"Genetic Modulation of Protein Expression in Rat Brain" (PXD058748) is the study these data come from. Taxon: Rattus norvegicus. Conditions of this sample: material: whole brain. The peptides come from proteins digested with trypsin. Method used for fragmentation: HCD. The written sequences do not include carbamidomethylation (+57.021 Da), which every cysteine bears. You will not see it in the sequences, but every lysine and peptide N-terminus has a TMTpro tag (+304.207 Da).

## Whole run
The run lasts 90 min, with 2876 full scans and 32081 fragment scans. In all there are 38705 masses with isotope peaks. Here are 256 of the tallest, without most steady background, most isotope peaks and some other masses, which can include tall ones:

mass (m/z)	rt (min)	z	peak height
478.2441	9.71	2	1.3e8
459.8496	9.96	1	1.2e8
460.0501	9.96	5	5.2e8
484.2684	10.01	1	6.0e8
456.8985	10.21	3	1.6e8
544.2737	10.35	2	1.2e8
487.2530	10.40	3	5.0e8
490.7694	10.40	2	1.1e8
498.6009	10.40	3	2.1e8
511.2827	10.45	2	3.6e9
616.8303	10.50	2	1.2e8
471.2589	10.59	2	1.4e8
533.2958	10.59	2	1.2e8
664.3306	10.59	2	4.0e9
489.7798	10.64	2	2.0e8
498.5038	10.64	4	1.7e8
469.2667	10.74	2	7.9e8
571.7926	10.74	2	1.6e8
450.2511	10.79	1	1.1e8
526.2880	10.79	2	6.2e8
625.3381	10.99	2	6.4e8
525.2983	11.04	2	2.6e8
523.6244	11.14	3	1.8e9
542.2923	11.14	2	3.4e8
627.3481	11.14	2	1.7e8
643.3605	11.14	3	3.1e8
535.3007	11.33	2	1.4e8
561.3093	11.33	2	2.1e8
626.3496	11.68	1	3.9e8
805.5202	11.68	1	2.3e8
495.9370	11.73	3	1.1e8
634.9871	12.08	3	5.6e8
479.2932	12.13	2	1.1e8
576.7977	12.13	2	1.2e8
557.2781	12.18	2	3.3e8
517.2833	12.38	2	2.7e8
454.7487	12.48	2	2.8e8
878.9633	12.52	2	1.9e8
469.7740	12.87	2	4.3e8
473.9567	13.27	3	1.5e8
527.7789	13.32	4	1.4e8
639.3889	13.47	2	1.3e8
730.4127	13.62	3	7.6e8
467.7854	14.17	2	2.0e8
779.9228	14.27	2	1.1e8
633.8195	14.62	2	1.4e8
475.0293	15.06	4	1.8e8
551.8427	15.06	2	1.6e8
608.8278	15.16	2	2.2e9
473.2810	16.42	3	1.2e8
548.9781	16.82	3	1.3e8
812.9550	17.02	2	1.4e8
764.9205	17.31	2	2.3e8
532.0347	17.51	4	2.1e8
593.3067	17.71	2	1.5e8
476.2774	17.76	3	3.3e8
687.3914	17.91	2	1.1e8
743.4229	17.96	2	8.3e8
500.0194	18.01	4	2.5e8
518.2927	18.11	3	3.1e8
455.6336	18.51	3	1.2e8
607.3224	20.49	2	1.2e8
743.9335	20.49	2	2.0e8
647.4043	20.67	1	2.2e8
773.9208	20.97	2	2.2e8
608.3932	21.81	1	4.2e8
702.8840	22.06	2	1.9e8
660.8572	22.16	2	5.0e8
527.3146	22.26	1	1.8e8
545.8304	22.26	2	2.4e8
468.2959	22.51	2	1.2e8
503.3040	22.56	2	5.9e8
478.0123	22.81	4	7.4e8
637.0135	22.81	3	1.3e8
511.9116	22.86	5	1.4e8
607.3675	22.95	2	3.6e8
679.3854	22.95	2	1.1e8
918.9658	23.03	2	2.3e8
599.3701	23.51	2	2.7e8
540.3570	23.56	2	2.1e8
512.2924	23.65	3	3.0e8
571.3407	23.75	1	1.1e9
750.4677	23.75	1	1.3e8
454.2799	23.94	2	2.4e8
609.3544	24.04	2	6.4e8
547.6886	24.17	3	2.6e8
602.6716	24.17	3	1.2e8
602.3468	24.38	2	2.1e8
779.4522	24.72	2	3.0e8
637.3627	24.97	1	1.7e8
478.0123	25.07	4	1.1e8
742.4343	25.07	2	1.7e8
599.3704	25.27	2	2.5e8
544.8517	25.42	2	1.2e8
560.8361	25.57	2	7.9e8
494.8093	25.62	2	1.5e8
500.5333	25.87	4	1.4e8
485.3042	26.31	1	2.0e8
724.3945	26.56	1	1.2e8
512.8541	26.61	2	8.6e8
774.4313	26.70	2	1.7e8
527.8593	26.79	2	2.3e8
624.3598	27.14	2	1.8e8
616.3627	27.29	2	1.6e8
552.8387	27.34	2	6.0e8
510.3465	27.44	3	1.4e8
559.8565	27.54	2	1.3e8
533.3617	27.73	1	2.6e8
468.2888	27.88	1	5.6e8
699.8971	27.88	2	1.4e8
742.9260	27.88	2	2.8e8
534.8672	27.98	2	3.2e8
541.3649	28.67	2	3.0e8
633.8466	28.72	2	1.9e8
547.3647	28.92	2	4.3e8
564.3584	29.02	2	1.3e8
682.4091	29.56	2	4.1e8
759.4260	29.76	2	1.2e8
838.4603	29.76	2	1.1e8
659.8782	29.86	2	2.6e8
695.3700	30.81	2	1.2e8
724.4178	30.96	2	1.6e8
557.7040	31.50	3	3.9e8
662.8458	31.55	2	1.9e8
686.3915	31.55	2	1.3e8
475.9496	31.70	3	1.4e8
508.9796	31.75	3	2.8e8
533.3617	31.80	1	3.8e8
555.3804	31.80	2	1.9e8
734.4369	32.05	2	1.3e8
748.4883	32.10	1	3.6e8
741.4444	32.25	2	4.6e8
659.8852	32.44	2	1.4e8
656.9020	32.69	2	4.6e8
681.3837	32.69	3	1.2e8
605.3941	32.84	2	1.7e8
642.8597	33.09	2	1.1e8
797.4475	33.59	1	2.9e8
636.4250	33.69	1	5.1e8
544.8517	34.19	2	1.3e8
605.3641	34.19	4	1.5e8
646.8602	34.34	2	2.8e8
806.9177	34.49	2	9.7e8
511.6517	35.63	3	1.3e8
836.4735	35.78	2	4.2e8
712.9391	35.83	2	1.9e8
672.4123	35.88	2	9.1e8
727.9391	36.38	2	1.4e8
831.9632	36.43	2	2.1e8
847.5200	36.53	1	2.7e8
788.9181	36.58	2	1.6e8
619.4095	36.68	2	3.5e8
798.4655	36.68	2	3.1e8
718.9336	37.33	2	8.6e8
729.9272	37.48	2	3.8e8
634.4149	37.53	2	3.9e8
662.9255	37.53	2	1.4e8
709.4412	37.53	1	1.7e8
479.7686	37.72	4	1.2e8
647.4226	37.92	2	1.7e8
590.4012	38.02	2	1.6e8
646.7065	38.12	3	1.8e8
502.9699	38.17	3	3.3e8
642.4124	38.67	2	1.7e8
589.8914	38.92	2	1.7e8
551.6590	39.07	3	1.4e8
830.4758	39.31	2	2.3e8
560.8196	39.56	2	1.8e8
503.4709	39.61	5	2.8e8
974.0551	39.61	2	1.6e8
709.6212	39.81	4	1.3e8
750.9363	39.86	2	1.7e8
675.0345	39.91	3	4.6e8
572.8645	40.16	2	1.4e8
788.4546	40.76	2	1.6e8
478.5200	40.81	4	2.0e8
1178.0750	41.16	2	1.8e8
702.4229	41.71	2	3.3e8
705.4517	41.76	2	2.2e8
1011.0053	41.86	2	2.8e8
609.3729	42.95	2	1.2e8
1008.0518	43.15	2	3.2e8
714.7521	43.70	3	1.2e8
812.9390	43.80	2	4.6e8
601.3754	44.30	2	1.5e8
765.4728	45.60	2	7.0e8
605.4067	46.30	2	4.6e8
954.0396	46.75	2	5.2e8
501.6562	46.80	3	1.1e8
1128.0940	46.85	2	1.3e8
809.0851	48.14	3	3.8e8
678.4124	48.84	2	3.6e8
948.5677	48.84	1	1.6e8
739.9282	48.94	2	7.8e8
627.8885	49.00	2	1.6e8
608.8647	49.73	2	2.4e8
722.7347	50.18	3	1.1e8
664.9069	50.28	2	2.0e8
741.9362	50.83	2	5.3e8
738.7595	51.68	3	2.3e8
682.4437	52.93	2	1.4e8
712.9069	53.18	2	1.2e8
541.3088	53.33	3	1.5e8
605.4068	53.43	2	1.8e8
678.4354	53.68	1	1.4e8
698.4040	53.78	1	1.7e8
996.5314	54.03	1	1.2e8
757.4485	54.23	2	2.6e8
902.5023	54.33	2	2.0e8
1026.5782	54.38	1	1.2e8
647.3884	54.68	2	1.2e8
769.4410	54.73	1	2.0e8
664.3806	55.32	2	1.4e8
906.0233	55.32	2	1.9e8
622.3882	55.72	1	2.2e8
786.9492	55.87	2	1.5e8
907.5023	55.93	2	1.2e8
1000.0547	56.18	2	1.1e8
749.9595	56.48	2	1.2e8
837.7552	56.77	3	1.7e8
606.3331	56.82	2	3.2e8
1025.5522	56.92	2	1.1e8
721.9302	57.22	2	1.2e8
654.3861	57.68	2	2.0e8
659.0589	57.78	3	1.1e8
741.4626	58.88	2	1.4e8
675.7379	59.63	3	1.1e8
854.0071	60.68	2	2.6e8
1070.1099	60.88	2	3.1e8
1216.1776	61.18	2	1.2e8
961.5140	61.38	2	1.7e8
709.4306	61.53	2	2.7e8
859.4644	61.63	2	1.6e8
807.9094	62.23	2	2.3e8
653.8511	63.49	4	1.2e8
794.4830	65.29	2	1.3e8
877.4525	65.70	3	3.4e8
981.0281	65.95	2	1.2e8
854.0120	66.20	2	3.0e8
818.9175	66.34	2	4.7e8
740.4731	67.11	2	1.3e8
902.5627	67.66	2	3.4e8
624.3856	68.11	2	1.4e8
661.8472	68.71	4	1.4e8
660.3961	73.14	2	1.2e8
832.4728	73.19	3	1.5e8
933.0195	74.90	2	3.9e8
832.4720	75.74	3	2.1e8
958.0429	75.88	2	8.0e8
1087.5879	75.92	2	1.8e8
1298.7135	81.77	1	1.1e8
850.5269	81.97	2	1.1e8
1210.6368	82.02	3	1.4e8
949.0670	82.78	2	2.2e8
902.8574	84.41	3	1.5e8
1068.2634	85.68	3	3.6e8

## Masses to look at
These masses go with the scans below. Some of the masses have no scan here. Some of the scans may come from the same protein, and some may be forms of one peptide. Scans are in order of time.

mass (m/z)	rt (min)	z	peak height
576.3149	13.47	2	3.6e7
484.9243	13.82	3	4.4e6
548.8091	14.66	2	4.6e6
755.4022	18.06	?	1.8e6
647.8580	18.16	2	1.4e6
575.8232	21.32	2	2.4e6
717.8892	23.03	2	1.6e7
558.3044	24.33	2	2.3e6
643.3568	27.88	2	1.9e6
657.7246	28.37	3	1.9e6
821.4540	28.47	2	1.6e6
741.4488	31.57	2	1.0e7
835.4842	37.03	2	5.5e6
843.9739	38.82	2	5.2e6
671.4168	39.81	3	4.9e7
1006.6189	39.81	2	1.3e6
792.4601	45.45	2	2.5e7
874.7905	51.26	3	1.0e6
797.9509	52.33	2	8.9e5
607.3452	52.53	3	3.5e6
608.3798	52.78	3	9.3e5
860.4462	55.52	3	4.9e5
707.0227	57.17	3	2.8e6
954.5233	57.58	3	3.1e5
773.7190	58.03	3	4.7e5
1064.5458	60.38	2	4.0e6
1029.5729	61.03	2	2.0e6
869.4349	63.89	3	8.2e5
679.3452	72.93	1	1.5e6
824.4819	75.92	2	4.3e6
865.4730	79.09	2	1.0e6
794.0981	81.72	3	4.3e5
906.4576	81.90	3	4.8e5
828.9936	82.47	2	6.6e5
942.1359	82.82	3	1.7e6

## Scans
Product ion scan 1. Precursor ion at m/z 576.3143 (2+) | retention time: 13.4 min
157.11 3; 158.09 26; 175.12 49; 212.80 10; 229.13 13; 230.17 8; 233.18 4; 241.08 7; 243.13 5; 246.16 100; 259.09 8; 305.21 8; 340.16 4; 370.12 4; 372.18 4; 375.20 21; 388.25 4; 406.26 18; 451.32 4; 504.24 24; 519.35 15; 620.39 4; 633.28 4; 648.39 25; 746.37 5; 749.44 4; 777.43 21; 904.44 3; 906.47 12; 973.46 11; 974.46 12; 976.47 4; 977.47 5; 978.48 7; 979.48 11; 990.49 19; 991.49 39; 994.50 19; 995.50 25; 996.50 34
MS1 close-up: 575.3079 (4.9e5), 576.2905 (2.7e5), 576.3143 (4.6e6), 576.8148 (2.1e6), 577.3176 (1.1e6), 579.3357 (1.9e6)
Peptide: TLEEEAR
Match probability: 99%
Protein: Myosin heavy chain 14 (Myh14, A0A8I6A9A3)
Marked peaks: 246.16 -> y2, 175.12 -> y1, 158.09 -> y1-NH3, 648.39 -> b3, 504.24 -> y4, 375.20 -> y3, 777.43 -> b4, 406.26 -> b1, 519.35 -> b2, 229.13 -> y2-NH3, 906.47 -> b5, 305.21 -> intact tag, 259.09 -> int(EE), 241.08 -> int(EE-H2O), 746.37 -> y6, 243.13 -> int(LE), 372.18 -> int(LEE), 749.44 -> a4, 620.39 -> a3, 633.28 -> y5, 157.11 -> y1-H2O

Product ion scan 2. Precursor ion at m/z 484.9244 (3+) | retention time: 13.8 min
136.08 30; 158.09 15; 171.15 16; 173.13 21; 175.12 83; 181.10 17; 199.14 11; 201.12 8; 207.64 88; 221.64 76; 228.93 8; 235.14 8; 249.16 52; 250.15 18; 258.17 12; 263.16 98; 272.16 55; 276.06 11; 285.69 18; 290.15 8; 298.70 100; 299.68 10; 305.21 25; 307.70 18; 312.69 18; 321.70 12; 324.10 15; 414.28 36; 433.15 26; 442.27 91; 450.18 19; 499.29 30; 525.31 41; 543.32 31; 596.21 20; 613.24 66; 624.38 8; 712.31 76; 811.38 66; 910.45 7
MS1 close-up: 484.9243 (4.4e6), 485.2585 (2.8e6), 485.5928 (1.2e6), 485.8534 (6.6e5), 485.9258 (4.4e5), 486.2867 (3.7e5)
Peptide: HTVVVYCDR
Match probability: 99%
Protein: Dephospho-CoA kinase domain-containing protein (Dcakd, Q6AY55)
Marked peaks: 263.16 -> b2-H2O^2, 442.27 -> b1, 175.12 -> y1, 712.31 -> y5, 221.64 -> b1^2, 613.24 -> y4, 811.38 -> y6, 272.16 -> b2^2, 525.31 -> b2-H2O, 414.28 -> a1, 543.32 -> b2, 136.08 -> imm Y, 433.15 -> y3-NH3, 305.21 -> intact tag, 173.13 -> int(TV-CO), 596.21 -> y4-NH3, 450.18 -> y3, 312.69 -> b3-H2O^2, 171.15 -> int(VV-CO), 324.10 -> int(YC), 158.09 -> y1-NH3, 321.70 -> b3^2, 276.06 -> int(CD), 199.14 -> int(VV), 290.15 -> y2, 201.12 -> int(TV), 624.38 -> b3-H2O, 910.45 -> y7

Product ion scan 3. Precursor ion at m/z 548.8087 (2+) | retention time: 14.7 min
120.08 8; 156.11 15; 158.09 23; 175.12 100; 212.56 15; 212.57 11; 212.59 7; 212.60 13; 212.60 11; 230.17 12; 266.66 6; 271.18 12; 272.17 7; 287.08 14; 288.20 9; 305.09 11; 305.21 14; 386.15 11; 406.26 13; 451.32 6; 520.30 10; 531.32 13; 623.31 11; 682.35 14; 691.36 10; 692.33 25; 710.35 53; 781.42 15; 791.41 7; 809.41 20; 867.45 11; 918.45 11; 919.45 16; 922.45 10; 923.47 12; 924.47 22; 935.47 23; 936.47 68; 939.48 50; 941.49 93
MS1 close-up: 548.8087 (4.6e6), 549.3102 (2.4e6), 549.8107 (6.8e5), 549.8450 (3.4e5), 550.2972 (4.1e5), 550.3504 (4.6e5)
Peptide: TCGSVLR
Match probability: 99%
Protein: Diacylglycerol kinase (Dgkh, D3ZSZ6)
Marked peaks: 175.12 -> y1, 710.35 -> b4, 692.33 -> b4-H2O, 158.09 -> y1-NH3, 809.41 -> b5, 781.42 -> a5, 305.21 -> intact tag, 287.08 -> int(CGS-H2O), 682.35 -> a4, 531.32 -> y5, 406.26 -> b1, 271.18 -> y2-NH3, 623.31 -> b3, 305.09 -> int(CGS), 691.36 -> y6, 288.20 -> y2, 791.41 -> b5-H2O

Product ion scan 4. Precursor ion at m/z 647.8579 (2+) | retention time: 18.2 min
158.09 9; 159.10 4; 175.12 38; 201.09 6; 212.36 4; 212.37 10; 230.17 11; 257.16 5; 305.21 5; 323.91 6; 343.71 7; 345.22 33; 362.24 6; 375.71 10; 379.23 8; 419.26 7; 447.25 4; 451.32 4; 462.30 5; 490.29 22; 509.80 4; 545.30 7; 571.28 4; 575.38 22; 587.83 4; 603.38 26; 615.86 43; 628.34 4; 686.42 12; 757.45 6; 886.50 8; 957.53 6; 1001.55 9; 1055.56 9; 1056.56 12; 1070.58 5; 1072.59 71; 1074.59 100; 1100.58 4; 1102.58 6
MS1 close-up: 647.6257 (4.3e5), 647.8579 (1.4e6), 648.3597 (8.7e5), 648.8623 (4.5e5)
Peptide: GGAIM[+15.9949]AEAVR
Match probability: 99%
Protein: Acetylserotonin O-methyltransferase-like (Asmtl, A0A8I6AKB0)
Marked peaks: 615.86 -> p-CH4SO^2, 175.12 -> y1, 345.22 -> y3, 603.38 -> b4, 575.38 -> a4, 490.29 -> b3, 686.42 -> b5-CH4SO, 158.09 -> y1-NH3, 886.50 -> b7-CH4SO, 419.26 -> b2, 545.30 -> y5, 1102.58 -> b9-H2O, 362.24 -> b1, 757.45 -> b6-CH4SO, 957.53 -> b8-CH4SO, 305.21 -> intact tag, 462.30 -> a3, 257.16 -> y2-NH3, 628.34 -> y6-CH4SO

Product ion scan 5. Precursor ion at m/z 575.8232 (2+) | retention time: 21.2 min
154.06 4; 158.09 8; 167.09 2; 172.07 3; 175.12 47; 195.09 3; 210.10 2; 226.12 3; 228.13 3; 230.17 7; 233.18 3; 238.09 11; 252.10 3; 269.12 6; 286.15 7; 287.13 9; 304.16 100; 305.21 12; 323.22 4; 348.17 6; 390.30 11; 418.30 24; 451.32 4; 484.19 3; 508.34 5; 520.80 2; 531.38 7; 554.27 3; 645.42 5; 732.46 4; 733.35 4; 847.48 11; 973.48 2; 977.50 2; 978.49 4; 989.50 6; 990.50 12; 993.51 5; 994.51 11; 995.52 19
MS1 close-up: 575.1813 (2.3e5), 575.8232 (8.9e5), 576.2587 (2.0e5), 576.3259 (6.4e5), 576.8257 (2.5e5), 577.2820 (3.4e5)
Peptide: ILNSDER
Match probability: 85%
Competing matches: other (15%)
Protein: Diacylglycerol kinase (Dgkh, D3ZSZ6)
Marked peaks: 304.16 -> y2, 175.12 -> y1, 418.30 -> b1, 305.21 -> intact tag, 847.48 -> b5, 390.30 -> a1, 287.13 -> y2-NH3, 158.09 -> y1-NH3, 286.15 -> y2-H2O, 531.38 -> b2, 645.42 -> b3, 733.35 -> y6, 732.46 -> b4, 228.13 -> int(LN)

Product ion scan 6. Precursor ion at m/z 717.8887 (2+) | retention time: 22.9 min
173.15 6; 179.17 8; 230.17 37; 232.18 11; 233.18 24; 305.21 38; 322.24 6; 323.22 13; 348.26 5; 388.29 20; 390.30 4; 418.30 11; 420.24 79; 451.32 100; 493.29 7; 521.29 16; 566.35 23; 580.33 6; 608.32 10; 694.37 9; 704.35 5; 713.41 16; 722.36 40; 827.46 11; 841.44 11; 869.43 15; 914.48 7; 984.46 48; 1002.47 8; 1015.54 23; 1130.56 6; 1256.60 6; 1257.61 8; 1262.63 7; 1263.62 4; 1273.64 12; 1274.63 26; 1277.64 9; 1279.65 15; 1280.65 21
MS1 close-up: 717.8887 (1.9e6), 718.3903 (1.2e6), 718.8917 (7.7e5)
Peptide: DTSNFDK
Match probability: 99%
Protein: Protein kinase C beta type (Prkcb, P68403)
Marked peaks: 451.32 -> y1, 420.24 -> b1, 984.46 -> b6, 722.36 -> b4, 305.21 -> intact tag, 1015.54 -> y6, 566.35 -> y2, 713.41 -> y3, 521.29 -> b2, 869.43 -> b5, 841.44 -> a5, 827.46 -> y4, 608.32 -> b3, 694.37 -> a4, 914.48 -> y5, 493.29 -> a2, 580.33 -> a3, 704.35 -> b4-H2O

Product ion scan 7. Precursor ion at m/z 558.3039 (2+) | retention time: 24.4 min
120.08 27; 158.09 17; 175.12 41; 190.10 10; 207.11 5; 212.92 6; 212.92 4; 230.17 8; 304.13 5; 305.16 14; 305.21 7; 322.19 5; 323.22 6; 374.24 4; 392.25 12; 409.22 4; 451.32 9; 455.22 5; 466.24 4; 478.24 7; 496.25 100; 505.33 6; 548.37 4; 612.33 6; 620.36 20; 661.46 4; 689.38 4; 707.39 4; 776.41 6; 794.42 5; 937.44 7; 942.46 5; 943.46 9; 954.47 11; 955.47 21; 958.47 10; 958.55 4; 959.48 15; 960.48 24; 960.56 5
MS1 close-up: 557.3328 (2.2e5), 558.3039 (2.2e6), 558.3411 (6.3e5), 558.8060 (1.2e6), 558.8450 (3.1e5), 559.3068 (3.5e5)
Peptide: SIDSSFR
Match probability: 99%
Protein: Heat shock protein family A (Hsp70) member 12B (Hspa12b, A0A8I5Y935)
Marked peaks: 496.25 -> y4, 175.12 -> y1, 120.08 -> imm F, 620.36 -> b3, 158.09 -> y1-NH3, 305.16 -> y2-NH3, 392.25 -> b1, 478.24 -> y4-H2O, 305.21 -> intact tag, 505.33 -> b2, 776.41 -> b5-H2O, 322.19 -> y2, 794.42 -> b5, 707.39 -> b4, 409.22 -> y3, 689.38 -> b4-H2O

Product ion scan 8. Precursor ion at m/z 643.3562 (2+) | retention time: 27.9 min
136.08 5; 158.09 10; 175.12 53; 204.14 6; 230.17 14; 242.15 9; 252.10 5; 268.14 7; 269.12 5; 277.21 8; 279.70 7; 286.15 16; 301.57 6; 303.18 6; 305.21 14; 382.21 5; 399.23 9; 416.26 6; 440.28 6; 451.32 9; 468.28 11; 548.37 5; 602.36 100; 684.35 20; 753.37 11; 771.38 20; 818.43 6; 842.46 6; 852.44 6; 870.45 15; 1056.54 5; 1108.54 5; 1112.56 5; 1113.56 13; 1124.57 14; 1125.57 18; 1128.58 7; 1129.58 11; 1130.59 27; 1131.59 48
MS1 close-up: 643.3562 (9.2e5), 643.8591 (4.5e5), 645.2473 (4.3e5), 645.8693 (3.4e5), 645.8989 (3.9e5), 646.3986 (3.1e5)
Peptide: YTDSVLQR
Match probability: 99%
Protein: Synemin (Synm, G3V9G5)
Marked peaks: 602.36 -> y5, 175.12 -> y1, 684.35 -> b3, 771.38 -> b4, 286.15 -> y2-NH3, 870.45 -> b5, 305.21 -> intact tag, 468.28 -> b1, 753.37 -> b4-H2O, 158.09 -> y1-NH3, 242.15 -> int(LQ), 399.23 -> y3-NH3, 416.26 -> y3, 852.44 -> b5-H2O, 440.28 -> a1, 303.18 -> y2, 818.43 -> y7, 842.46 -> a5, 136.08 -> imm Y

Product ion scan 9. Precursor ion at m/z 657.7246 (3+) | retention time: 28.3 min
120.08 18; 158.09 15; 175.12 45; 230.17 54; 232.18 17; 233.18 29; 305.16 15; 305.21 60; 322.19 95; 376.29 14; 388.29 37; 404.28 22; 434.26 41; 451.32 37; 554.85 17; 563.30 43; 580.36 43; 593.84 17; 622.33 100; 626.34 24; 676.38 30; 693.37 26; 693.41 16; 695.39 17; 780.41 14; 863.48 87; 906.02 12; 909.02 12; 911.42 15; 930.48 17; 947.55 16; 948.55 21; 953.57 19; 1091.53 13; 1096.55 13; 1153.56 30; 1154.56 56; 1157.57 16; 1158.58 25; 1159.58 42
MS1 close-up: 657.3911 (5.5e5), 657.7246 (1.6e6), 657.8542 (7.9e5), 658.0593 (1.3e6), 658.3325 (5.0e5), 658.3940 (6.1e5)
Peptide: EELKPADEK
Match probability: 99%
Protein: Rho guanine nucleotide exchange factor 40 (Arhgef40, A0A8I5ZUE2)
Marked peaks: 863.48 -> y5, 305.21 -> intact tag, 563.30 -> b2, 580.36 -> y2, 434.26 -> b1, 451.32 -> y1, 676.38 -> b3, 695.39 -> y3, 554.85 -> b4^2

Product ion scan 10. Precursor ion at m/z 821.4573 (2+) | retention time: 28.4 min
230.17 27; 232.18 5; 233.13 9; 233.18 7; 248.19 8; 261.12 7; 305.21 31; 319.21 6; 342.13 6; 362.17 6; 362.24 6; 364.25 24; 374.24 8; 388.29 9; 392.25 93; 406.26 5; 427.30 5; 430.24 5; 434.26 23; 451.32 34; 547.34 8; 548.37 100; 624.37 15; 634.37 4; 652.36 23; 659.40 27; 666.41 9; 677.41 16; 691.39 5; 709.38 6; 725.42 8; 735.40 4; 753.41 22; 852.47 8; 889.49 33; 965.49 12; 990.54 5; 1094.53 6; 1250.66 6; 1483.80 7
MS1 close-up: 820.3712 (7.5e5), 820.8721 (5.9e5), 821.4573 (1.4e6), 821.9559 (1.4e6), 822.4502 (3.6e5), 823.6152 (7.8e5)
Peptide: SPYTPDEPK
Match probability: 90%
Protein: Amyloid-beta A4 precursor protein-binding family A member 1 (Apba1, O35430)
Marked peaks: 548.37 -> y2, 392.25 -> b1, 451.32 -> y1, 889.49 -> y5, 305.21 -> intact tag, 659.40 -> y3-H2O, 364.25 -> a1, 652.36 -> b3, 753.41 -> b4, 677.41 -> y3, 624.37 -> a3, 965.49 -> b6, 233.13 -> int(PY-CO), 725.42 -> a4, 261.12 -> int(PY), 362.17 -> int(PYT), 342.13 -> int(PDE), 1250.66 -> y8, 1094.53 -> b7, 990.54 -> y6, 735.40 -> b4-H2O
Probably co-isolated: EISGVGESQK (2+, m/z 821.47): 547.34 -> b2, 634.37 -> b3, 666.41 -> y3, 691.39 -> b4, 852.47 -> y5

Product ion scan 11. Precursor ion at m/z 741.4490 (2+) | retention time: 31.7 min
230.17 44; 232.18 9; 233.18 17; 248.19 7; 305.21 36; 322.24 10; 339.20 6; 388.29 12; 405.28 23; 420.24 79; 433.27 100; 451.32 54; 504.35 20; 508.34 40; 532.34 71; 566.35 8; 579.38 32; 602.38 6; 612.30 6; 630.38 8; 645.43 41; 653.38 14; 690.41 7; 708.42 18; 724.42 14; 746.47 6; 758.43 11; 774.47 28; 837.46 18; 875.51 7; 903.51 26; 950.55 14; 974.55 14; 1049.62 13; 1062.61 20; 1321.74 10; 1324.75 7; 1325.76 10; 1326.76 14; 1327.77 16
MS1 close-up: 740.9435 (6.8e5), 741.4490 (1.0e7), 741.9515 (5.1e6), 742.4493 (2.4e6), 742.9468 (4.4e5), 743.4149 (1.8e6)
Peptide: QVIEEAGK
Match probability: 90%
Protein: Diacylglycerol kinase (Dgkh, D3ZSZ6)
Marked peaks: 433.27 -> b1, 532.34 -> b2, 451.32 -> y1, 645.43 -> b3, 508.34 -> y2, 305.21 -> intact tag, 579.38 -> y3, 774.47 -> b4, 903.51 -> b5, 405.28 -> a1, 504.35 -> a2, 708.42 -> y4, 837.46 -> y5, 974.55 -> b6, 950.55 -> y6, 1049.62 -> y7, 690.41 -> y4-H2O, 875.51 -> a5, 746.47 -> a4
Probably co-isolated: DPLQASDK (2+, m/z 741.42): 566.35 -> y2, 630.38 -> b3, 653.38 -> y3, 724.42 -> y4, 758.43 -> b4, 1062.61 -> y7

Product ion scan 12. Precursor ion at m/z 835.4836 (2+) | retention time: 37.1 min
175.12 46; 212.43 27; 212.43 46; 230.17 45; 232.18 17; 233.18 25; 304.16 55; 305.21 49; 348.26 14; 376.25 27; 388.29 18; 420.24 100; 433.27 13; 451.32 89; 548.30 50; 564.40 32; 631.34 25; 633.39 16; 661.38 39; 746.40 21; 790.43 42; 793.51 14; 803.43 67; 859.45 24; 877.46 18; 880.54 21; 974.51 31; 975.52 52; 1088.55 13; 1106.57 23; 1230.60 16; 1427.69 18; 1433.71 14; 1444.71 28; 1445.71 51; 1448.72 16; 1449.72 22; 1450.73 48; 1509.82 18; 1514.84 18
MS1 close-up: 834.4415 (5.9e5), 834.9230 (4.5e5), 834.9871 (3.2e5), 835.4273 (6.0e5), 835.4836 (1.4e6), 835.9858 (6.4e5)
Peptide: DQLESTQLK
Match probability: 99%
Protein: Huntingtin interacting protein 1 (Hip1, A0ABK0LGQ7)
Marked peaks: 420.24 -> b1, 451.32 -> y1, 548.30 -> b2, 305.21 -> intact tag, 790.43 -> b4, 661.38 -> b3, 564.40 -> y2, 859.45 -> b5-H2O, 1106.57 -> b7, 880.54 -> y5, 877.46 -> b5, 633.39 -> a3, 793.51 -> y4, 1088.55 -> b7-H2O

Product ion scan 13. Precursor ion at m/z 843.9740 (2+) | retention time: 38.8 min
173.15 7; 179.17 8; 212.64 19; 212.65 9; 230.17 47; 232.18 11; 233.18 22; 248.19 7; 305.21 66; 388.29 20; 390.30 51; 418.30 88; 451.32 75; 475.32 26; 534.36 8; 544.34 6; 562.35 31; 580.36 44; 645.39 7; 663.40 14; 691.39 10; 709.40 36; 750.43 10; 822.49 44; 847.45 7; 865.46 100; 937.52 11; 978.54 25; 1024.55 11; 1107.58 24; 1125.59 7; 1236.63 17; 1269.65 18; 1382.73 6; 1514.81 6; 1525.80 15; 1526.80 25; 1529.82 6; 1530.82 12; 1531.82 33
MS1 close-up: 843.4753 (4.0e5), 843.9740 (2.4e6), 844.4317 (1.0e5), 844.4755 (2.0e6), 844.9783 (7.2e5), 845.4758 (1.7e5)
Peptide: LGSTSDIEEK
Match probability: 99%
Protein: Protein phosphatase 1 regulatory subunit 12A (Ppp1r12a, Q10728)
Marked peaks: 865.46 -> b6, 418.30 -> b1, 451.32 -> y1, 305.21 -> intact tag, 390.30 -> a1, 822.49 -> y4, 580.36 -> y2, 709.40 -> y3, 562.35 -> b3, 475.32 -> b2, 978.54 -> b7, 1107.58 -> b8, 1269.65 -> y9, 1236.63 -> b9, 663.40 -> b4, 937.52 -> y5, 1024.55 -> y6, 750.43 -> b5, 691.39 -> y3-H2O, 534.36 -> a3, 847.45 -> b6-H2O, 1125.59 -> y7, 645.39 -> b4-H2O, 544.34 -> b3-H2O

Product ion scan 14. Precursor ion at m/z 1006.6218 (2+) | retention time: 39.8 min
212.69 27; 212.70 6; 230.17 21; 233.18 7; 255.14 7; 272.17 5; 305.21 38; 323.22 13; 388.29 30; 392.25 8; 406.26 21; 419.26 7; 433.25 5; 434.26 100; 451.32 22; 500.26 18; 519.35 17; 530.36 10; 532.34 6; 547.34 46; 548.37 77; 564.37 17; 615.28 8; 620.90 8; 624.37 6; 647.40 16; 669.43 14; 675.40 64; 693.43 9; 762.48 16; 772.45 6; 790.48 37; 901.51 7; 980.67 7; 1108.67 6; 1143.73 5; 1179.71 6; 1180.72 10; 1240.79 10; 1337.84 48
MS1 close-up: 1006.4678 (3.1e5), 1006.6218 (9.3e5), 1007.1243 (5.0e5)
Peptide: EIQPPYKPK
Match probability: 99%
Protein: Protein kinase C beta type (Prkcb, P68403)
Marked peaks: 434.26 -> b1, 548.37 -> y2, 675.40 -> b3, 1337.84 -> y6, 547.34 -> b2, 305.21 -> intact tag, 790.48 -> int(PPYK), 451.32 -> y1, 406.26 -> a1, 519.35 -> a2, 647.40 -> a3, 669.43 -> y6^2, 530.36 -> y2-H2O, 1240.79 -> y5, 693.43 -> int(PYK), 620.90 -> y5^2, 980.67 -> y3, 772.45 -> b4, 1143.73 -> y4

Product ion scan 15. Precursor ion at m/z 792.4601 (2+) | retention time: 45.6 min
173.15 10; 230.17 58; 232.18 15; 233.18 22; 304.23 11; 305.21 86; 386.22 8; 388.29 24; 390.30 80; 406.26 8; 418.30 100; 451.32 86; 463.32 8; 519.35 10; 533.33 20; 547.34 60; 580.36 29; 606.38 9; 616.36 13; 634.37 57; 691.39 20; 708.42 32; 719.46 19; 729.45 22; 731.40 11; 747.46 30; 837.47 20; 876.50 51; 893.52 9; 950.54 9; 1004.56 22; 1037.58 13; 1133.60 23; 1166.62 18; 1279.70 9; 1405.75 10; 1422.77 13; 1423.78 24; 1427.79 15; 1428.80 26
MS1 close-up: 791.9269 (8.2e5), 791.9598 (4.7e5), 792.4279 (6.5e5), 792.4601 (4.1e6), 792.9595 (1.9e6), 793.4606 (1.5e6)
Peptide: IESLEQEK
Match probability: 99%
Protein: Protein phosphatase 1 regulatory subunit 12A (Ppp1r12a, Q10728)
Marked peaks: 418.30 -> b1, 305.21 -> intact tag, 451.32 -> y1, 390.30 -> a1, 547.34 -> b2, 634.37 -> b3, 876.50 -> b5, 708.42 -> y3, 747.46 -> b4, 580.36 -> y2, 1133.60 -> b7, 729.45 -> b4-H2O, 1004.56 -> b6, 837.47 -> y4, 691.39 -> y3-NH3, 719.46 -> a4, 1166.62 -> y7, 1037.58 -> y6, 616.36 -> b3-H2O, 519.35 -> a2, 606.38 -> a3, 950.54 -> y5

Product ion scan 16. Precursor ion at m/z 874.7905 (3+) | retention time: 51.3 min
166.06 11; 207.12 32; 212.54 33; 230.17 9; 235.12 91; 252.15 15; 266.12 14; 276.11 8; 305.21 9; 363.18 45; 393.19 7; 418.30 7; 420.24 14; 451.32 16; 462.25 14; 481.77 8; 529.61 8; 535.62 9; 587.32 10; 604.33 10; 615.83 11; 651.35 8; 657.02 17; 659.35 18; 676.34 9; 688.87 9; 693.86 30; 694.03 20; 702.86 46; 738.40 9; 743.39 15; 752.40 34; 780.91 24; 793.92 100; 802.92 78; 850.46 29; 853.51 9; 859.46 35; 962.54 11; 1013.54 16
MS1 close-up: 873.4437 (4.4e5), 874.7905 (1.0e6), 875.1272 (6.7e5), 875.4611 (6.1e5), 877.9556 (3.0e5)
Peptide: DRPAAFPNGSSVTLPHQVVDNP
Match probability: 90%
Protein: Adenylate cyclase type 3 (Adcy3, P21932)
Marked peaks: 793.92 -> b13-H2O^2, 235.12 -> int(PH), 802.92 -> b13^2, 702.86 -> b11^2, 363.18 -> int(PHQ), 859.46 -> b14^2, 752.40 -> b12^2, 207.12 -> int(PH-CO), 693.86 -> b11-H2O^2, 850.46 -> b14-H2O^2, 659.35 -> b10^2, 743.39 -> b12-H2O^2, 266.12 -> int(HQ), 420.24 -> b1, 462.25 -> int(PHQV), 615.83 -> b9^2, 962.54 -> b6, 587.32 -> b8^2, 676.34 -> int(PHQVVD), 305.21 -> intact tag, 481.77 -> b6^2

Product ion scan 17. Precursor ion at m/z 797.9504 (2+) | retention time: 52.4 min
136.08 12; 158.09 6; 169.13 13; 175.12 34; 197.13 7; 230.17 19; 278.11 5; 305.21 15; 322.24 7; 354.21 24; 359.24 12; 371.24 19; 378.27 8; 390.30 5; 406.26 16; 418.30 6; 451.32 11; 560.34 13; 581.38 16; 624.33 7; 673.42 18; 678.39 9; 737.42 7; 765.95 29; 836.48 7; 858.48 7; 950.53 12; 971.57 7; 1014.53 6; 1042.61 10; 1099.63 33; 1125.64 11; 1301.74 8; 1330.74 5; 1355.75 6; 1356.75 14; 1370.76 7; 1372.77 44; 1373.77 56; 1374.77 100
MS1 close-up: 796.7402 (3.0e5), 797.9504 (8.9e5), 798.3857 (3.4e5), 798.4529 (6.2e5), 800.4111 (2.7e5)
Peptide: TM[+15.9949]ALYNPIPVR
Match probability: 99%
Protein: Voltage-dependent P/Q-type calcium channel subunit alpha-1A (Cacna1a, P54282)
Marked peaks: 175.12 -> y1, 765.95 -> p-CH4SO^2, 354.21 -> y3-NH3, 371.24 -> y3, 673.42 -> b4-CH4SO, 406.26 -> b1, 581.38 -> y5, 305.21 -> intact tag, 560.34 -> b3-CH4SO, 136.08 -> imm Y, 950.53 -> b6-CH4SO, 1125.64 -> y10-CH4SO, 1042.61 -> y9, 678.39 -> y6-NH3, 378.27 -> a1, 971.57 -> y8, 624.33 -> b3, 737.42 -> b4, 858.48 -> y7, 836.48 -> b5-CH4SO, 158.09 -> y1-NH3, 1014.53 -> b6

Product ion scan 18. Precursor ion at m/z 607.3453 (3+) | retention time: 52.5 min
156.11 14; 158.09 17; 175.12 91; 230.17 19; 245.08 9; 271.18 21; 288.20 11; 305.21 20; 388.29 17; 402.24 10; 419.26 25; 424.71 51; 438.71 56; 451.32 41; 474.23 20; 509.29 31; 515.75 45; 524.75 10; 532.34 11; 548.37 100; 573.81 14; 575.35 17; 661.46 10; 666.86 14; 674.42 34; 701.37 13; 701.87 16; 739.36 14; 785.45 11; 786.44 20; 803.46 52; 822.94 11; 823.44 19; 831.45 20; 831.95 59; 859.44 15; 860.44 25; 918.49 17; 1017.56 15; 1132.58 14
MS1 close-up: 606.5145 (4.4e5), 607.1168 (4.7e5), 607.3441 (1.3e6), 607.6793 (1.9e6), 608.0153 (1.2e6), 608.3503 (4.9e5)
Peptide: NLRDVDEVSSLLR
Match probability: 99%
Protein: T-complex protein 1 subunit theta (Cct8, D4ACB8)
Marked peaks: 175.12 -> y1, 803.46 -> b4, 674.42 -> y6, 509.29 -> b6^2, 419.26 -> b1, 271.18 -> y2-NH3, 786.44 -> b4-NH3, 305.21 -> intact tag, 575.35 -> y5, 158.09 -> y1-NH3, 918.49 -> y8, 701.87 -> b10-H2O^2 iso1, 1017.56 -> b6, 573.81 -> b7^2, 666.86 -> b9^2, 1132.58 -> y10, 701.37 -> b10-H2O^2, 785.45 -> b4-H2O, 532.34 -> b2, 288.20 -> y2, 402.24 -> b4^2, 245.08 -> int(DE)

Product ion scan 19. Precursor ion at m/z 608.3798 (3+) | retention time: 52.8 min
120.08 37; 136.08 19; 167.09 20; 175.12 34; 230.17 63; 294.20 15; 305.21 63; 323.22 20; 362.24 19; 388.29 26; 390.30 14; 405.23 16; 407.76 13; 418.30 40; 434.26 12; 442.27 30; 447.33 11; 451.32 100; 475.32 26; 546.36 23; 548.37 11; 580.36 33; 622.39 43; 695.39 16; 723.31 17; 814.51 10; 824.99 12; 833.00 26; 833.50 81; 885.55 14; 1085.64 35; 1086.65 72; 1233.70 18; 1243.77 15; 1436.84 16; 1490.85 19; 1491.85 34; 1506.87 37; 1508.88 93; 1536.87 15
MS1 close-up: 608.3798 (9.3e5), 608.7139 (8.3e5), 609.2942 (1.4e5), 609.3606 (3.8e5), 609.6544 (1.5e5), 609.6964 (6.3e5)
Peptide: LGIRSALIDEK
Match probability: 85%
Competing matches: other (15%)
Protein: Glutaredoxin-related protein 5, mitochondrial (Glrx5, D4ADD7)
Marked peaks: 451.32 -> y1, 305.21 -> intact tag, 622.39 -> b9^2, 418.30 -> b1, 580.36 -> y2, 475.32 -> b2, 695.39 -> y3, 1243.77 -> b9, 390.30 -> a1, 885.55 -> b6-NH3, 407.76 -> b5-NH3^2, 447.33 -> a2, 814.51 -> b5-NH3

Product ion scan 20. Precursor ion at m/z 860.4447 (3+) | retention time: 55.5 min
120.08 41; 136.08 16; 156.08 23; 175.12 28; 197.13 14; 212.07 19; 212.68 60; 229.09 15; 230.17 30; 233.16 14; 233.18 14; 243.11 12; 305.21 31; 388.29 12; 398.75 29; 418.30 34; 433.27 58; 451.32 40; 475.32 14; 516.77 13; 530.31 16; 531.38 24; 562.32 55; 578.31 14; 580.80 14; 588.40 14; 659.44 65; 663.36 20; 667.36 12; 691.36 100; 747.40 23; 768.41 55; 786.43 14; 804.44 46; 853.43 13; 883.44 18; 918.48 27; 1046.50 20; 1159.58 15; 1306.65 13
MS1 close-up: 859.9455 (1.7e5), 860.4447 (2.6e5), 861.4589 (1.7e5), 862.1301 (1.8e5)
Peptide: QEELNNQLFLYDTHQNLR
Match probability: 99%
Protein: 1-phosphatidylinositol 4,5-bisphosphate phosphodiesterase gamma-2 (Plcg2, P24135)
Marked peaks: 691.36 -> b3, 433.27 -> b1, 562.32 -> b2, 768.41 -> y6, 804.44 -> b4, 120.08 -> imm F, 305.21 -> intact tag, 175.12 -> y1, 918.48 -> b5, 1046.50 -> y8, 663.36 -> a3, 883.44 -> y7, 136.08 -> imm Y, 530.31 -> y4, 1159.58 -> y9, 229.09 -> int(NN), 786.43 -> b4-H2O, 1306.65 -> y10, 667.36 -> y5, 243.11 -> int(NQ)

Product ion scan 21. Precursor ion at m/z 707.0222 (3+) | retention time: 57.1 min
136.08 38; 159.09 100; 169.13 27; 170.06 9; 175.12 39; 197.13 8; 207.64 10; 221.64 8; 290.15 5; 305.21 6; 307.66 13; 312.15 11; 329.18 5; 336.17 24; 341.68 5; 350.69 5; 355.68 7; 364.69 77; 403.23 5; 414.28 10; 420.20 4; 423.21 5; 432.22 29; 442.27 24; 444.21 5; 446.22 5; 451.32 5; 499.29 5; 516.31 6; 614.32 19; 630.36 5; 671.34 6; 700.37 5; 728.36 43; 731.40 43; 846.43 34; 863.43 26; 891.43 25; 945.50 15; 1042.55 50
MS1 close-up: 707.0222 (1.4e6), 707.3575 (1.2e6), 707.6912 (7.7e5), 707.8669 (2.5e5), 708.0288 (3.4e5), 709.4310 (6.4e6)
Peptide: HGDGGYWPVDTNLIDR
Match probability: 99%
Protein: Netrin receptor DCC (Dcc, Q63155)
Marked peaks: 159.09 -> imm W, 364.69 -> b5^2, 1042.55 -> y9, 728.36 -> b5, 731.40 -> y6, 175.12 -> y1, 136.08 -> imm Y, 846.43 -> y7, 169.13 -> int(PV-CO), 863.43 -> a6, 891.43 -> b6, 336.17 -> b4^2, 442.27 -> b1, 614.32 -> b3, 945.50 -> y8, 307.66 -> b3^2, 312.15 -> int(PVD), 414.28 -> a1, 221.64 -> b1^2, 197.13 -> int(PV), 355.68 -> b5-H2O^2, 305.21 -> intact tag, 516.31 -> y4, 671.34 -> b4, 403.23 -> y3, 630.36 -> y5, 290.15 -> y2, 499.29 -> b2, 446.22 -> b6^2, 444.21 -> int(DTNL), 329.18 -> int(TNL), 700.37 -> a5

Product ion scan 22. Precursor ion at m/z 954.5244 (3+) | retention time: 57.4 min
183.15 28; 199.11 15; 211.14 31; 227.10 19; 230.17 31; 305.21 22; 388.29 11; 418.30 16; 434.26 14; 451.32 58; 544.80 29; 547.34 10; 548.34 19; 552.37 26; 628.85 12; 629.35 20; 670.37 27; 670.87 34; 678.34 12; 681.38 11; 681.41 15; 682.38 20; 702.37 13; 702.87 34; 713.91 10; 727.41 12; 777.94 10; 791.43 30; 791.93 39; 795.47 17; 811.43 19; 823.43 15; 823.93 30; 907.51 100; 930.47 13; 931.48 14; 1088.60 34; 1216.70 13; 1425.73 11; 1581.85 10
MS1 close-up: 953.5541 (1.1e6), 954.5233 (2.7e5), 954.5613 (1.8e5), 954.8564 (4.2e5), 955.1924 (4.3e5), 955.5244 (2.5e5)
Peptide: LAARQEDAPM[+15.9949]IEPLVPEETK
Match probability: 90%
Protein: Erythrocyte membrane protein band 4.1-like 3 (Epb41l3, A6KF70)
Marked peaks: 907.51 -> y5, 451.32 -> y1, 1088.60 -> b7, 544.80 -> b7^2, 552.37 -> y2, 305.21 -> intact tag, 418.30 -> b1, 681.41 -> y3, 823.43 -> b12^2, 702.37 -> b10^2, 1216.70 -> y8, 628.85 -> b9^2, 1581.85 -> b12-CH4SO

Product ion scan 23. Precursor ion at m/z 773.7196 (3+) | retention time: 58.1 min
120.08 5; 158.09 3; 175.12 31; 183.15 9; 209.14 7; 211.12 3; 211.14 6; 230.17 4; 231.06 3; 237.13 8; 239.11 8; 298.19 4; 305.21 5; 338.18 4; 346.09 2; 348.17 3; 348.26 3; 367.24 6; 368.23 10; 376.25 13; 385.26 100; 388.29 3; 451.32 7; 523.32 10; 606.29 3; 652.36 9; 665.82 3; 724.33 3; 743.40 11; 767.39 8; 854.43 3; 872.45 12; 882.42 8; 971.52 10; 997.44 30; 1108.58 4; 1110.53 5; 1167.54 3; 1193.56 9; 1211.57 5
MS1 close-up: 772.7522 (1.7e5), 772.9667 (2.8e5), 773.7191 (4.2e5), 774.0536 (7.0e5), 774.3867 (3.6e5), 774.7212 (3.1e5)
Peptide: AFEDDDITHVEGSVDPIR
Match probability: 99%
Protein: Obg-like ATPase 1 (Ola1, A0JPJ7)
Marked peaks: 385.26 -> y3, 175.12 -> y1, 997.44 -> b6, 376.25 -> b1, 872.45 -> y8, 743.40 -> y7, 368.23 -> y3-NH3, 523.32 -> b2, 971.52 -> y9, 1193.56 -> b8-H2O, 183.15 -> int(PI-CO), 652.36 -> b3, 237.13 -> int(HV), 767.39 -> b4, 882.42 -> b5, 239.11 -> int(TH), 209.14 -> int(HV-CO), 367.24 -> y3-H2O, 211.14 -> int(PI), 305.21 -> intact tag, 120.08 -> imm F, 1110.53 -> b7, 1211.57 -> b8, 1108.58 -> y10, 338.18 -> int(THV), 348.26 -> a1, 158.09 -> y1-NH3, 665.82 -> b9-H2O^2, 854.43 -> y8-H2O, 211.12 -> int(TH-CO), 231.06 -> int(DD), 346.09 -> int(DDD)

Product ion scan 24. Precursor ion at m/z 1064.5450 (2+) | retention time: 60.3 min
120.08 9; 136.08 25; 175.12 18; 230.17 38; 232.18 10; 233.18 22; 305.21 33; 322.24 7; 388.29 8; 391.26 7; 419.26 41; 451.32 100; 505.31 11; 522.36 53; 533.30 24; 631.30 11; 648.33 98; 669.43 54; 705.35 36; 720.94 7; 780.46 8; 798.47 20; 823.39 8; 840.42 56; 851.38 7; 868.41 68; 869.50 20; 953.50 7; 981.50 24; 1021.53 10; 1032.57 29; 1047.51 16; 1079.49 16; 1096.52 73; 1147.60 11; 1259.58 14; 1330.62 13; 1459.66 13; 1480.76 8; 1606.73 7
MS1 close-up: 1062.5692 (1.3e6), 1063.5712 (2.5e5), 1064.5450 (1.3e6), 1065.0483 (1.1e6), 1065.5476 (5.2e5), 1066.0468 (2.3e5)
Peptide: NNDGYIDYAEFAK
Match probability: 99%
Protein: Multiple coagulation factor deficiency protein 2 homolog (Mcfd2, Q8K5B3)
Marked peaks: 451.32 -> y1, 648.33 -> b3, 1096.52 -> b7, 868.41 -> b5, 840.42 -> a5, 669.43 -> y3, 522.36 -> y2, 419.26 -> b1, 705.35 -> b4, 305.21 -> intact tag, 1032.57 -> y6, 136.08 -> imm Y, 981.50 -> b6, 533.30 -> b2, 798.47 -> y4, 869.50 -> y5, 1079.49 -> b7-NH3, 1259.58 -> b8, 1459.66 -> b10, 1330.62 -> b9, 1147.60 -> y7, 631.30 -> b3-NH3, 505.31 -> a2, 120.08 -> imm F, 1480.76 -> y10, 780.46 -> y4-H2O, 391.26 -> a1, 851.38 -> b5-NH3, 1606.73 -> b11, 953.50 -> a6

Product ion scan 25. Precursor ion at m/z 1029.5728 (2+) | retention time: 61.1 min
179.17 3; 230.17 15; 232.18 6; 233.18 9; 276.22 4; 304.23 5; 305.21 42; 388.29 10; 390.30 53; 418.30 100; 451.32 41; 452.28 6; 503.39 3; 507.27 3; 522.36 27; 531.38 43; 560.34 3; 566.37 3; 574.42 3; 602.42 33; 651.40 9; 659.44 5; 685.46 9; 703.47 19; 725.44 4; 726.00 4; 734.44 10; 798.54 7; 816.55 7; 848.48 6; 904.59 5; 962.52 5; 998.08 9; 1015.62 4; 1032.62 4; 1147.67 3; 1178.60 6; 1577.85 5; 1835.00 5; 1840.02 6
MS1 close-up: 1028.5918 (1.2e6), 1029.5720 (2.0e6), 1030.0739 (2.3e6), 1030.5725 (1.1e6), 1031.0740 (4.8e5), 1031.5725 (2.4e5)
Peptide: ILATLSENNM[+15.9949]EAK
Match probability: 99%
Protein: Large ribosomal subunit protein mL46 (Mrpl46, Q5RK00)
Marked peaks: 418.30 -> b1, 390.30 -> a1, 531.38 -> b2, 305.21 -> intact tag, 451.32 -> y1, 602.42 -> b3, 522.36 -> y2, 703.47 -> b4, 734.44 -> y4-CH4SO, 685.46 -> b4-H2O, 651.40 -> y3, 816.55 -> b5, 798.54 -> b5-H2O, 848.48 -> y5-CH4SO, 1178.60 -> y8-CH4SO, 962.52 -> y6-CH4SO, 1032.62 -> b7, 503.39 -> a2, 574.42 -> a3

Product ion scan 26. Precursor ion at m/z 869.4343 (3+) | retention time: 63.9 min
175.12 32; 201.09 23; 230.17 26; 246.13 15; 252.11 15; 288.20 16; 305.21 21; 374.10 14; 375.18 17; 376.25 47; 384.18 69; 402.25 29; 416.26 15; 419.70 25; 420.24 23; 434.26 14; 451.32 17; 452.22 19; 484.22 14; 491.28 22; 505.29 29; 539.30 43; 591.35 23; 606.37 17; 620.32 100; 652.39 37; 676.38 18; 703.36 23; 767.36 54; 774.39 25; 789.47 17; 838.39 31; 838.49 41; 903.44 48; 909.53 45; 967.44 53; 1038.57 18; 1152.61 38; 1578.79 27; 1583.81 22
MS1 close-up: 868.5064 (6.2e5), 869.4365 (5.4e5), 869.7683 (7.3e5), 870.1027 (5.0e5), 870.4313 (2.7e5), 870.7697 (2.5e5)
Peptide: AEDM[+15.9949]AELTCLNEASVLHNLR
Match probability: 99%
Protein: Myosin heavy chain 14 (Myh14, A0A8I6A9A3)
Marked peaks: 620.32 -> b3, 767.36 -> b4, 967.44 -> b6, 903.44 -> b6-CH4SO, 376.25 -> b1, 909.53 -> y8, 539.30 -> y4, 838.49 -> y7, 1152.61 -> y10, 652.39 -> y5, 175.12 -> y1, 838.39 -> b5, 402.25 -> y3, 505.29 -> b2, 774.39 -> b5-CH4SO, 703.36 -> b4-CH4SO, 201.09 -> int(AE), 305.21 -> intact tag, 1038.57 -> y9, 288.20 -> y2, 252.11 -> int(HN)

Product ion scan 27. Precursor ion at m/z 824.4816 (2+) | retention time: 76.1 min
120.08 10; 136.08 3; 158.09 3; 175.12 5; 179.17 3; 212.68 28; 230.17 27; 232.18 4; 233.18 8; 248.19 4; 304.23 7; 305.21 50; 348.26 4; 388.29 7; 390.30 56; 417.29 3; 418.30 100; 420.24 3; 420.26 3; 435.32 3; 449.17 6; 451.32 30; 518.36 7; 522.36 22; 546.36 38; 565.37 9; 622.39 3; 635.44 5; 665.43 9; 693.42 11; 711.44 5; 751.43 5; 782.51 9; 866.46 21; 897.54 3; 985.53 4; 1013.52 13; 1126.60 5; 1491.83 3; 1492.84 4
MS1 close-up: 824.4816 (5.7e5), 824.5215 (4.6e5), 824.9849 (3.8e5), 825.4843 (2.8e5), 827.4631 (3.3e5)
Peptide: IFGEDFIAK
Match probability: 99%
Protein: Heat shock protein family A (Hsp70) member 12B (Hspa12b, A0A8I5Y935)
Marked peaks: 418.30 -> b1, 390.30 -> a1, 305.21 -> intact tag, 451.32 -> y1, 522.36 -> y2, 866.46 -> b5, 1013.52 -> b6, 120.08 -> imm F, 782.51 -> y4, 565.37 -> b2, 449.17 -> int(FGED), 751.43 -> b4, 1126.60 -> b7, 635.44 -> y3, 985.53 -> a6, 622.39 -> b3, 897.54 -> y5

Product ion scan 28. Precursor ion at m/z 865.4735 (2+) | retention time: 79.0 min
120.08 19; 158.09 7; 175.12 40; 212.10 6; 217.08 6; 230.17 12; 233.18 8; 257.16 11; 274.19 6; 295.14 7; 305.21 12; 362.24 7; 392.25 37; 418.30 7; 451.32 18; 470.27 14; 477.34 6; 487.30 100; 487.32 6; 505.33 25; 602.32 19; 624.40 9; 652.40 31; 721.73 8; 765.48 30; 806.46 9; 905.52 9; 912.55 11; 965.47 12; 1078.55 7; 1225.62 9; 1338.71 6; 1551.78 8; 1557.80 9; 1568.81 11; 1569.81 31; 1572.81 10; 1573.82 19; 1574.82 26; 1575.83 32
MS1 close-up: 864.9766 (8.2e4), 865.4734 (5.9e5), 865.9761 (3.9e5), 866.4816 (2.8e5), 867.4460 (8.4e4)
Peptide: SLFLFSEDNVVR
Match probability: 99%
Protein: Voltage-dependent P/Q-type calcium channel subunit alpha-1A (Cacna1a, P54282)
Marked peaks: 487.30 -> y4, 175.12 -> y1, 392.25 -> b1, 652.40 -> b3, 765.48 -> b4, 505.33 -> b2, 120.08 -> imm F, 602.32 -> y5, 470.27 -> y4-NH3, 305.21 -> intact tag, 965.47 -> y8, 912.55 -> b5, 257.16 -> y2-NH3, 1225.62 -> y10, 624.40 -> a3, 158.09 -> y1-NH3, 1078.55 -> y9, 1338.71 -> y11, 487.32 -> b2-H2O, 274.19 -> y2, 477.34 -> a2, 217.08 -> int(SE)

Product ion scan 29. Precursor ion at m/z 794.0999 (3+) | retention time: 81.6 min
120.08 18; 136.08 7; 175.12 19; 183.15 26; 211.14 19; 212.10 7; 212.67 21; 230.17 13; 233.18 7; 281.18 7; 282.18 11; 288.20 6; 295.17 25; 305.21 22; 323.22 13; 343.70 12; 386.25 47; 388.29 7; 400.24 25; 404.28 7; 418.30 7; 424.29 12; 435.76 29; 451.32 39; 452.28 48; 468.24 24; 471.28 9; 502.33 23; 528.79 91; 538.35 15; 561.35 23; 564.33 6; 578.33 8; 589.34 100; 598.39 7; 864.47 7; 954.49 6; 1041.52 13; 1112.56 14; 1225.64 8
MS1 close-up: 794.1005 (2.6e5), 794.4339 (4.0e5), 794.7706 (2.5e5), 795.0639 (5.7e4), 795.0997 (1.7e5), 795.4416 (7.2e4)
Peptide: FHPLAADVLASSSYDLTIR
Match probability: 99%
Protein: Coronin-7 (Coro7, O35828)
Marked peaks: 589.34 -> b2, 528.79 -> b7^2, 452.28 -> b1, 435.76 -> b5^2, 183.15 -> int(PL-CO), 400.24 -> b4^2, 295.17 -> b2^2, 468.24 -> int(PLAAD), 502.33 -> y4, 561.35 -> a2, 305.21 -> intact tag, 211.14 -> int(PL), 175.12 -> y1, 120.08 -> imm F, 1112.56 -> y10, 1041.52 -> y9, 424.29 -> a1, 343.70 -> b3^2, 282.18 -> int(PLA), 471.28 -> b6^2, 578.33 -> b8^2, 1225.64 -> y11, 136.08 -> imm Y, 288.20 -> y2, 954.49 -> y8

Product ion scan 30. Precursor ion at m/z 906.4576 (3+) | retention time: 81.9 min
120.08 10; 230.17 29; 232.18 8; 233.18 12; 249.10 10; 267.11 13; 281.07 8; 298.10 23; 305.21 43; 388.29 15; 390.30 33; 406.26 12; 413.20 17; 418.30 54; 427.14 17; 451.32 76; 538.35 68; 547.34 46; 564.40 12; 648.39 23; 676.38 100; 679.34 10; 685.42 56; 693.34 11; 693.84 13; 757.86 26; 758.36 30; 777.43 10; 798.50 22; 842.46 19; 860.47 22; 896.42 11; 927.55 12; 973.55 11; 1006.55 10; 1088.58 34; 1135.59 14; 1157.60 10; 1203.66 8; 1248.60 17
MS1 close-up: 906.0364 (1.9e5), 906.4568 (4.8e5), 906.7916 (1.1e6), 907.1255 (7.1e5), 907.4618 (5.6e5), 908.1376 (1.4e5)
Peptide: IEEPSIDCHEFEELFSK
Match probability: 99%
Protein: Formin 2 (Fmn2, A0A8I6AUE2)
Marked peaks: 676.38 -> b3, 451.32 -> y1, 538.35 -> y2, 685.42 -> y3, 418.30 -> b1, 547.34 -> b2, 305.21 -> intact tag, 1088.58 -> b7, 390.30 -> a1, 758.36 -> b10^2 iso1, 757.86 -> b10^2, 298.10 -> int(CH), 648.39 -> a3, 798.50 -> y4, 860.47 -> b5, 842.46 -> b5-H2O, 413.20 -> int(PSID), 427.14 -> int(CHE), 1248.60 -> b8, 267.11 -> int(HE), 693.84 -> b9^2 iso1, 927.55 -> y5, 973.55 -> b6, 693.34 -> b9^2, 120.08 -> imm F, 249.10 -> int(HE-H2O), 1203.66 -> y7

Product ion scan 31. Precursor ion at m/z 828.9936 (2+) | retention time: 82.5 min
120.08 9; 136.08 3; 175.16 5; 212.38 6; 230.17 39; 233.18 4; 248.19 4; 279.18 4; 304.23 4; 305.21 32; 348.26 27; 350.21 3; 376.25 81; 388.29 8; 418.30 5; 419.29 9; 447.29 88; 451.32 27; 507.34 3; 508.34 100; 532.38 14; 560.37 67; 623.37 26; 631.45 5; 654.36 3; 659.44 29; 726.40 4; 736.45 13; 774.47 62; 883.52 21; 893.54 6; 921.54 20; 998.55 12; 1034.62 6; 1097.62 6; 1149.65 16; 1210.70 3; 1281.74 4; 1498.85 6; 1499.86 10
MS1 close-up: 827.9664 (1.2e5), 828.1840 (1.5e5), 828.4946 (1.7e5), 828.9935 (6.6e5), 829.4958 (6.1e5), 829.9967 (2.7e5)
Peptide: AALVDFLDGK
Match probability: 99%
Protein: SKI3 subunit of superkiller complex (Skic3, D3ZL50)
Marked peaks: 508.34 -> y2, 447.29 -> b2, 376.25 -> b1, 560.37 -> b3, 774.47 -> b5, 305.21 -> intact tag, 659.44 -> b4, 348.26 -> a1, 451.32 -> y1, 623.37 -> y3, 883.52 -> y5, 921.54 -> b6, 1149.65 -> b8, 532.38 -> a3, 736.45 -> y4, 998.55 -> y6, 120.08 -> imm F, 419.29 -> a2, 893.54 -> a6, 1097.62 -> y7, 1034.62 -> b7, 631.45 -> a4, 1281.74 -> y9, 1210.70 -> y8

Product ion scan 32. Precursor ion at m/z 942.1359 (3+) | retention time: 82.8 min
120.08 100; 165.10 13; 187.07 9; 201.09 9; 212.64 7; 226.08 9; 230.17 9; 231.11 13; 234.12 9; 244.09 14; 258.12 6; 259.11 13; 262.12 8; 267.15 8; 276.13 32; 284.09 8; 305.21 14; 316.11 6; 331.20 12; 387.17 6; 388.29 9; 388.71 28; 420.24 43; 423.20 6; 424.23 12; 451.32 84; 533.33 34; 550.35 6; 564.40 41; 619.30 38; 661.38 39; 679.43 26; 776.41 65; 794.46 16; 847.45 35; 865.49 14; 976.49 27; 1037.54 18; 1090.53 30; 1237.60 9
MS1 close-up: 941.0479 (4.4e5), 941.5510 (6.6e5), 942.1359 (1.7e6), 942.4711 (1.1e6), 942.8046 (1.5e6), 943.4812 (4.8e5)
Peptide: DLQDAENFFQFQGDADDLK
Match probability: 99%
Protein: Spectrin beta chain (LOC314251, A6HCB4)
Marked peaks: 120.08 -> imm F, 451.32 -> y1, 776.41 -> b4, 420.24 -> b1, 564.40 -> y2, 661.38 -> b3, 847.45 -> b5, 533.33 -> b2, 276.13 -> int(FQ), 1090.53 -> b7, 976.49 -> b6, 679.43 -> y3, 1037.54 -> y7, 794.46 -> y4, 865.49 -> y5, 305.21 -> intact tag, 244.09 -> int(QD), 234.12 -> int(NF-CO), 1237.60 -> b8, 201.09 -> int(AE), 187.07 -> int(DA), 262.12 -> int(NF), 316.11 -> int(DAE), 423.20 -> int(FFQ)

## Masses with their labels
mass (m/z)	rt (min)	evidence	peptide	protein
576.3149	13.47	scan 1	TLEEEAR	Myh14
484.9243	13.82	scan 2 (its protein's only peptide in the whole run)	HTVVVYCDR	Dcakd (rests on one peptide)
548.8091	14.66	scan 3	TCGSVLR	Dgkh
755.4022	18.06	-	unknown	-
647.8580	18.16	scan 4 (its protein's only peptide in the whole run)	GGAIM[+15.9949]AEAVR	Asmtl (rests on one peptide)
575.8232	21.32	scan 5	ILNSDER	Dgkh
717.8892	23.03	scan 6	DTSNFDK	Prkcb
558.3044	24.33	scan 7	SIDSSFR	Hspa12b
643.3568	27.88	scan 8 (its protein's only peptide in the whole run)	YTDSVLQR	Synm (rests on one peptide)
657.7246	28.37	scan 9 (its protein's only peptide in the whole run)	EELKPADEK	Arhgef40 (rests on one peptide)
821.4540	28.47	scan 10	SPYTPDEPK	Apba1
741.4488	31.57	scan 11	QVIEEAGK	Dgkh
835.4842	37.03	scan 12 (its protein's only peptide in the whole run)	DQLESTQLK	Hip1 (rests on one peptide)
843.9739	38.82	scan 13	LGSTSDIEEK	Ppp1r12a
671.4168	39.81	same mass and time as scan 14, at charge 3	EIQPPYKPK	Prkcb
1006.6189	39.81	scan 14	EIQPPYKPK	Prkcb
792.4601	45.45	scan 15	IESLEQEK	Ppp1r12a
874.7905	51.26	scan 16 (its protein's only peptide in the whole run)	DRPAAFPNGSSVTLPHQVVDNP	Adcy3 (rests on one peptide)
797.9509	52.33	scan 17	TM[+15.9949]ALYNPIPVR	Cacna1a
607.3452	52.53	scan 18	NLRDVDEVSSLLR	Cct8
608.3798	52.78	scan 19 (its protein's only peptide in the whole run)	LGIRSALIDEK	Glrx5 (rests on one peptide)
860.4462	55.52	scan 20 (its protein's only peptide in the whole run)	QEELNNQLFLYDTHQNLR	Plcg2 (rests on one peptide)
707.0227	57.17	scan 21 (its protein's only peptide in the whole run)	HGDGGYWPVDTNLIDR	Dcc (rests on one peptide)
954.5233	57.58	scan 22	LAARQEDAPM[+15.9949]IEPLVPEETK	Epb41l3
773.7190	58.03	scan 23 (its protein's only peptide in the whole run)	AFEDDDITHVEGSVDPIR	Ola1 (rests on one peptide)
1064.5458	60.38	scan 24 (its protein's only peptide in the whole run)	NNDGYIDYAEFAK	Mcfd2 (rests on one peptide)
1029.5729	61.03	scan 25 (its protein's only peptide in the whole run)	ILATLSENNM[+15.9949]EAK	Mrpl46 (rests on one peptide)
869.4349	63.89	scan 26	AEDM[+15.9949]AELTCLNEASVLHNLR	Myh14
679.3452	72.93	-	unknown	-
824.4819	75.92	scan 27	IFGEDFIAK	Hspa12b
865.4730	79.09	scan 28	SLFLFSEDNVVR	Cacna1a
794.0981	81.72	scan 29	FHPLAADVLASSSYDLTIR	Coro7
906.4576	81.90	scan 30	IEEPSIDCHEFEELFSK	Fmn2
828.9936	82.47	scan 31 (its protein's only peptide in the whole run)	AALVDFLDGK	Skic3 (rests on one peptide)
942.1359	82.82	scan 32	DLQDAENFFQFQGDADDLK	Spectrin beta chain (A6HCB4)

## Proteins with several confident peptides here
- Scans 1 and 26: 2 peptides of Myosin heavy chain 14 (Myh14, A0A8I6A9A3). These scans cover residues 103-122 and 1244-1250 of its 2041 residues.
- Scans 3, 5 and 11: 3 peptides of Diacylglycerol kinase (Dgkh, D3ZSZ6). These scans cover residues 458-464, 690-696 and 820-827 of its 1404 residues.
- Scans 6 and 14: 2 peptides of Protein kinase C beta type (Prkcb, P68403). These scans cover residues 612-620 and 626-632 of its 671 residues.
- Scans 7 and 27: 2 peptides of Heat shock protein family A (Hsp70) member 12B (Hspa12b, A0A8I5Y935). These scans cover residues 276-282 and 387-395 of its 705 residues.
- Scans 13 and 15: 2 peptides of Protein phosphatase 1 regulatory subunit 12A (Ppp1r12a, Q10728). These scans cover residues 334-341 and 505-514 of its 1032 residues.
- Scans 17 and 28: 2 peptides of Voltage-dependent P/Q-type calcium channel subunit alpha-1A (Cacna1a, P54282). These scans cover residues 60-70 and 79-90 of its 2212 residues.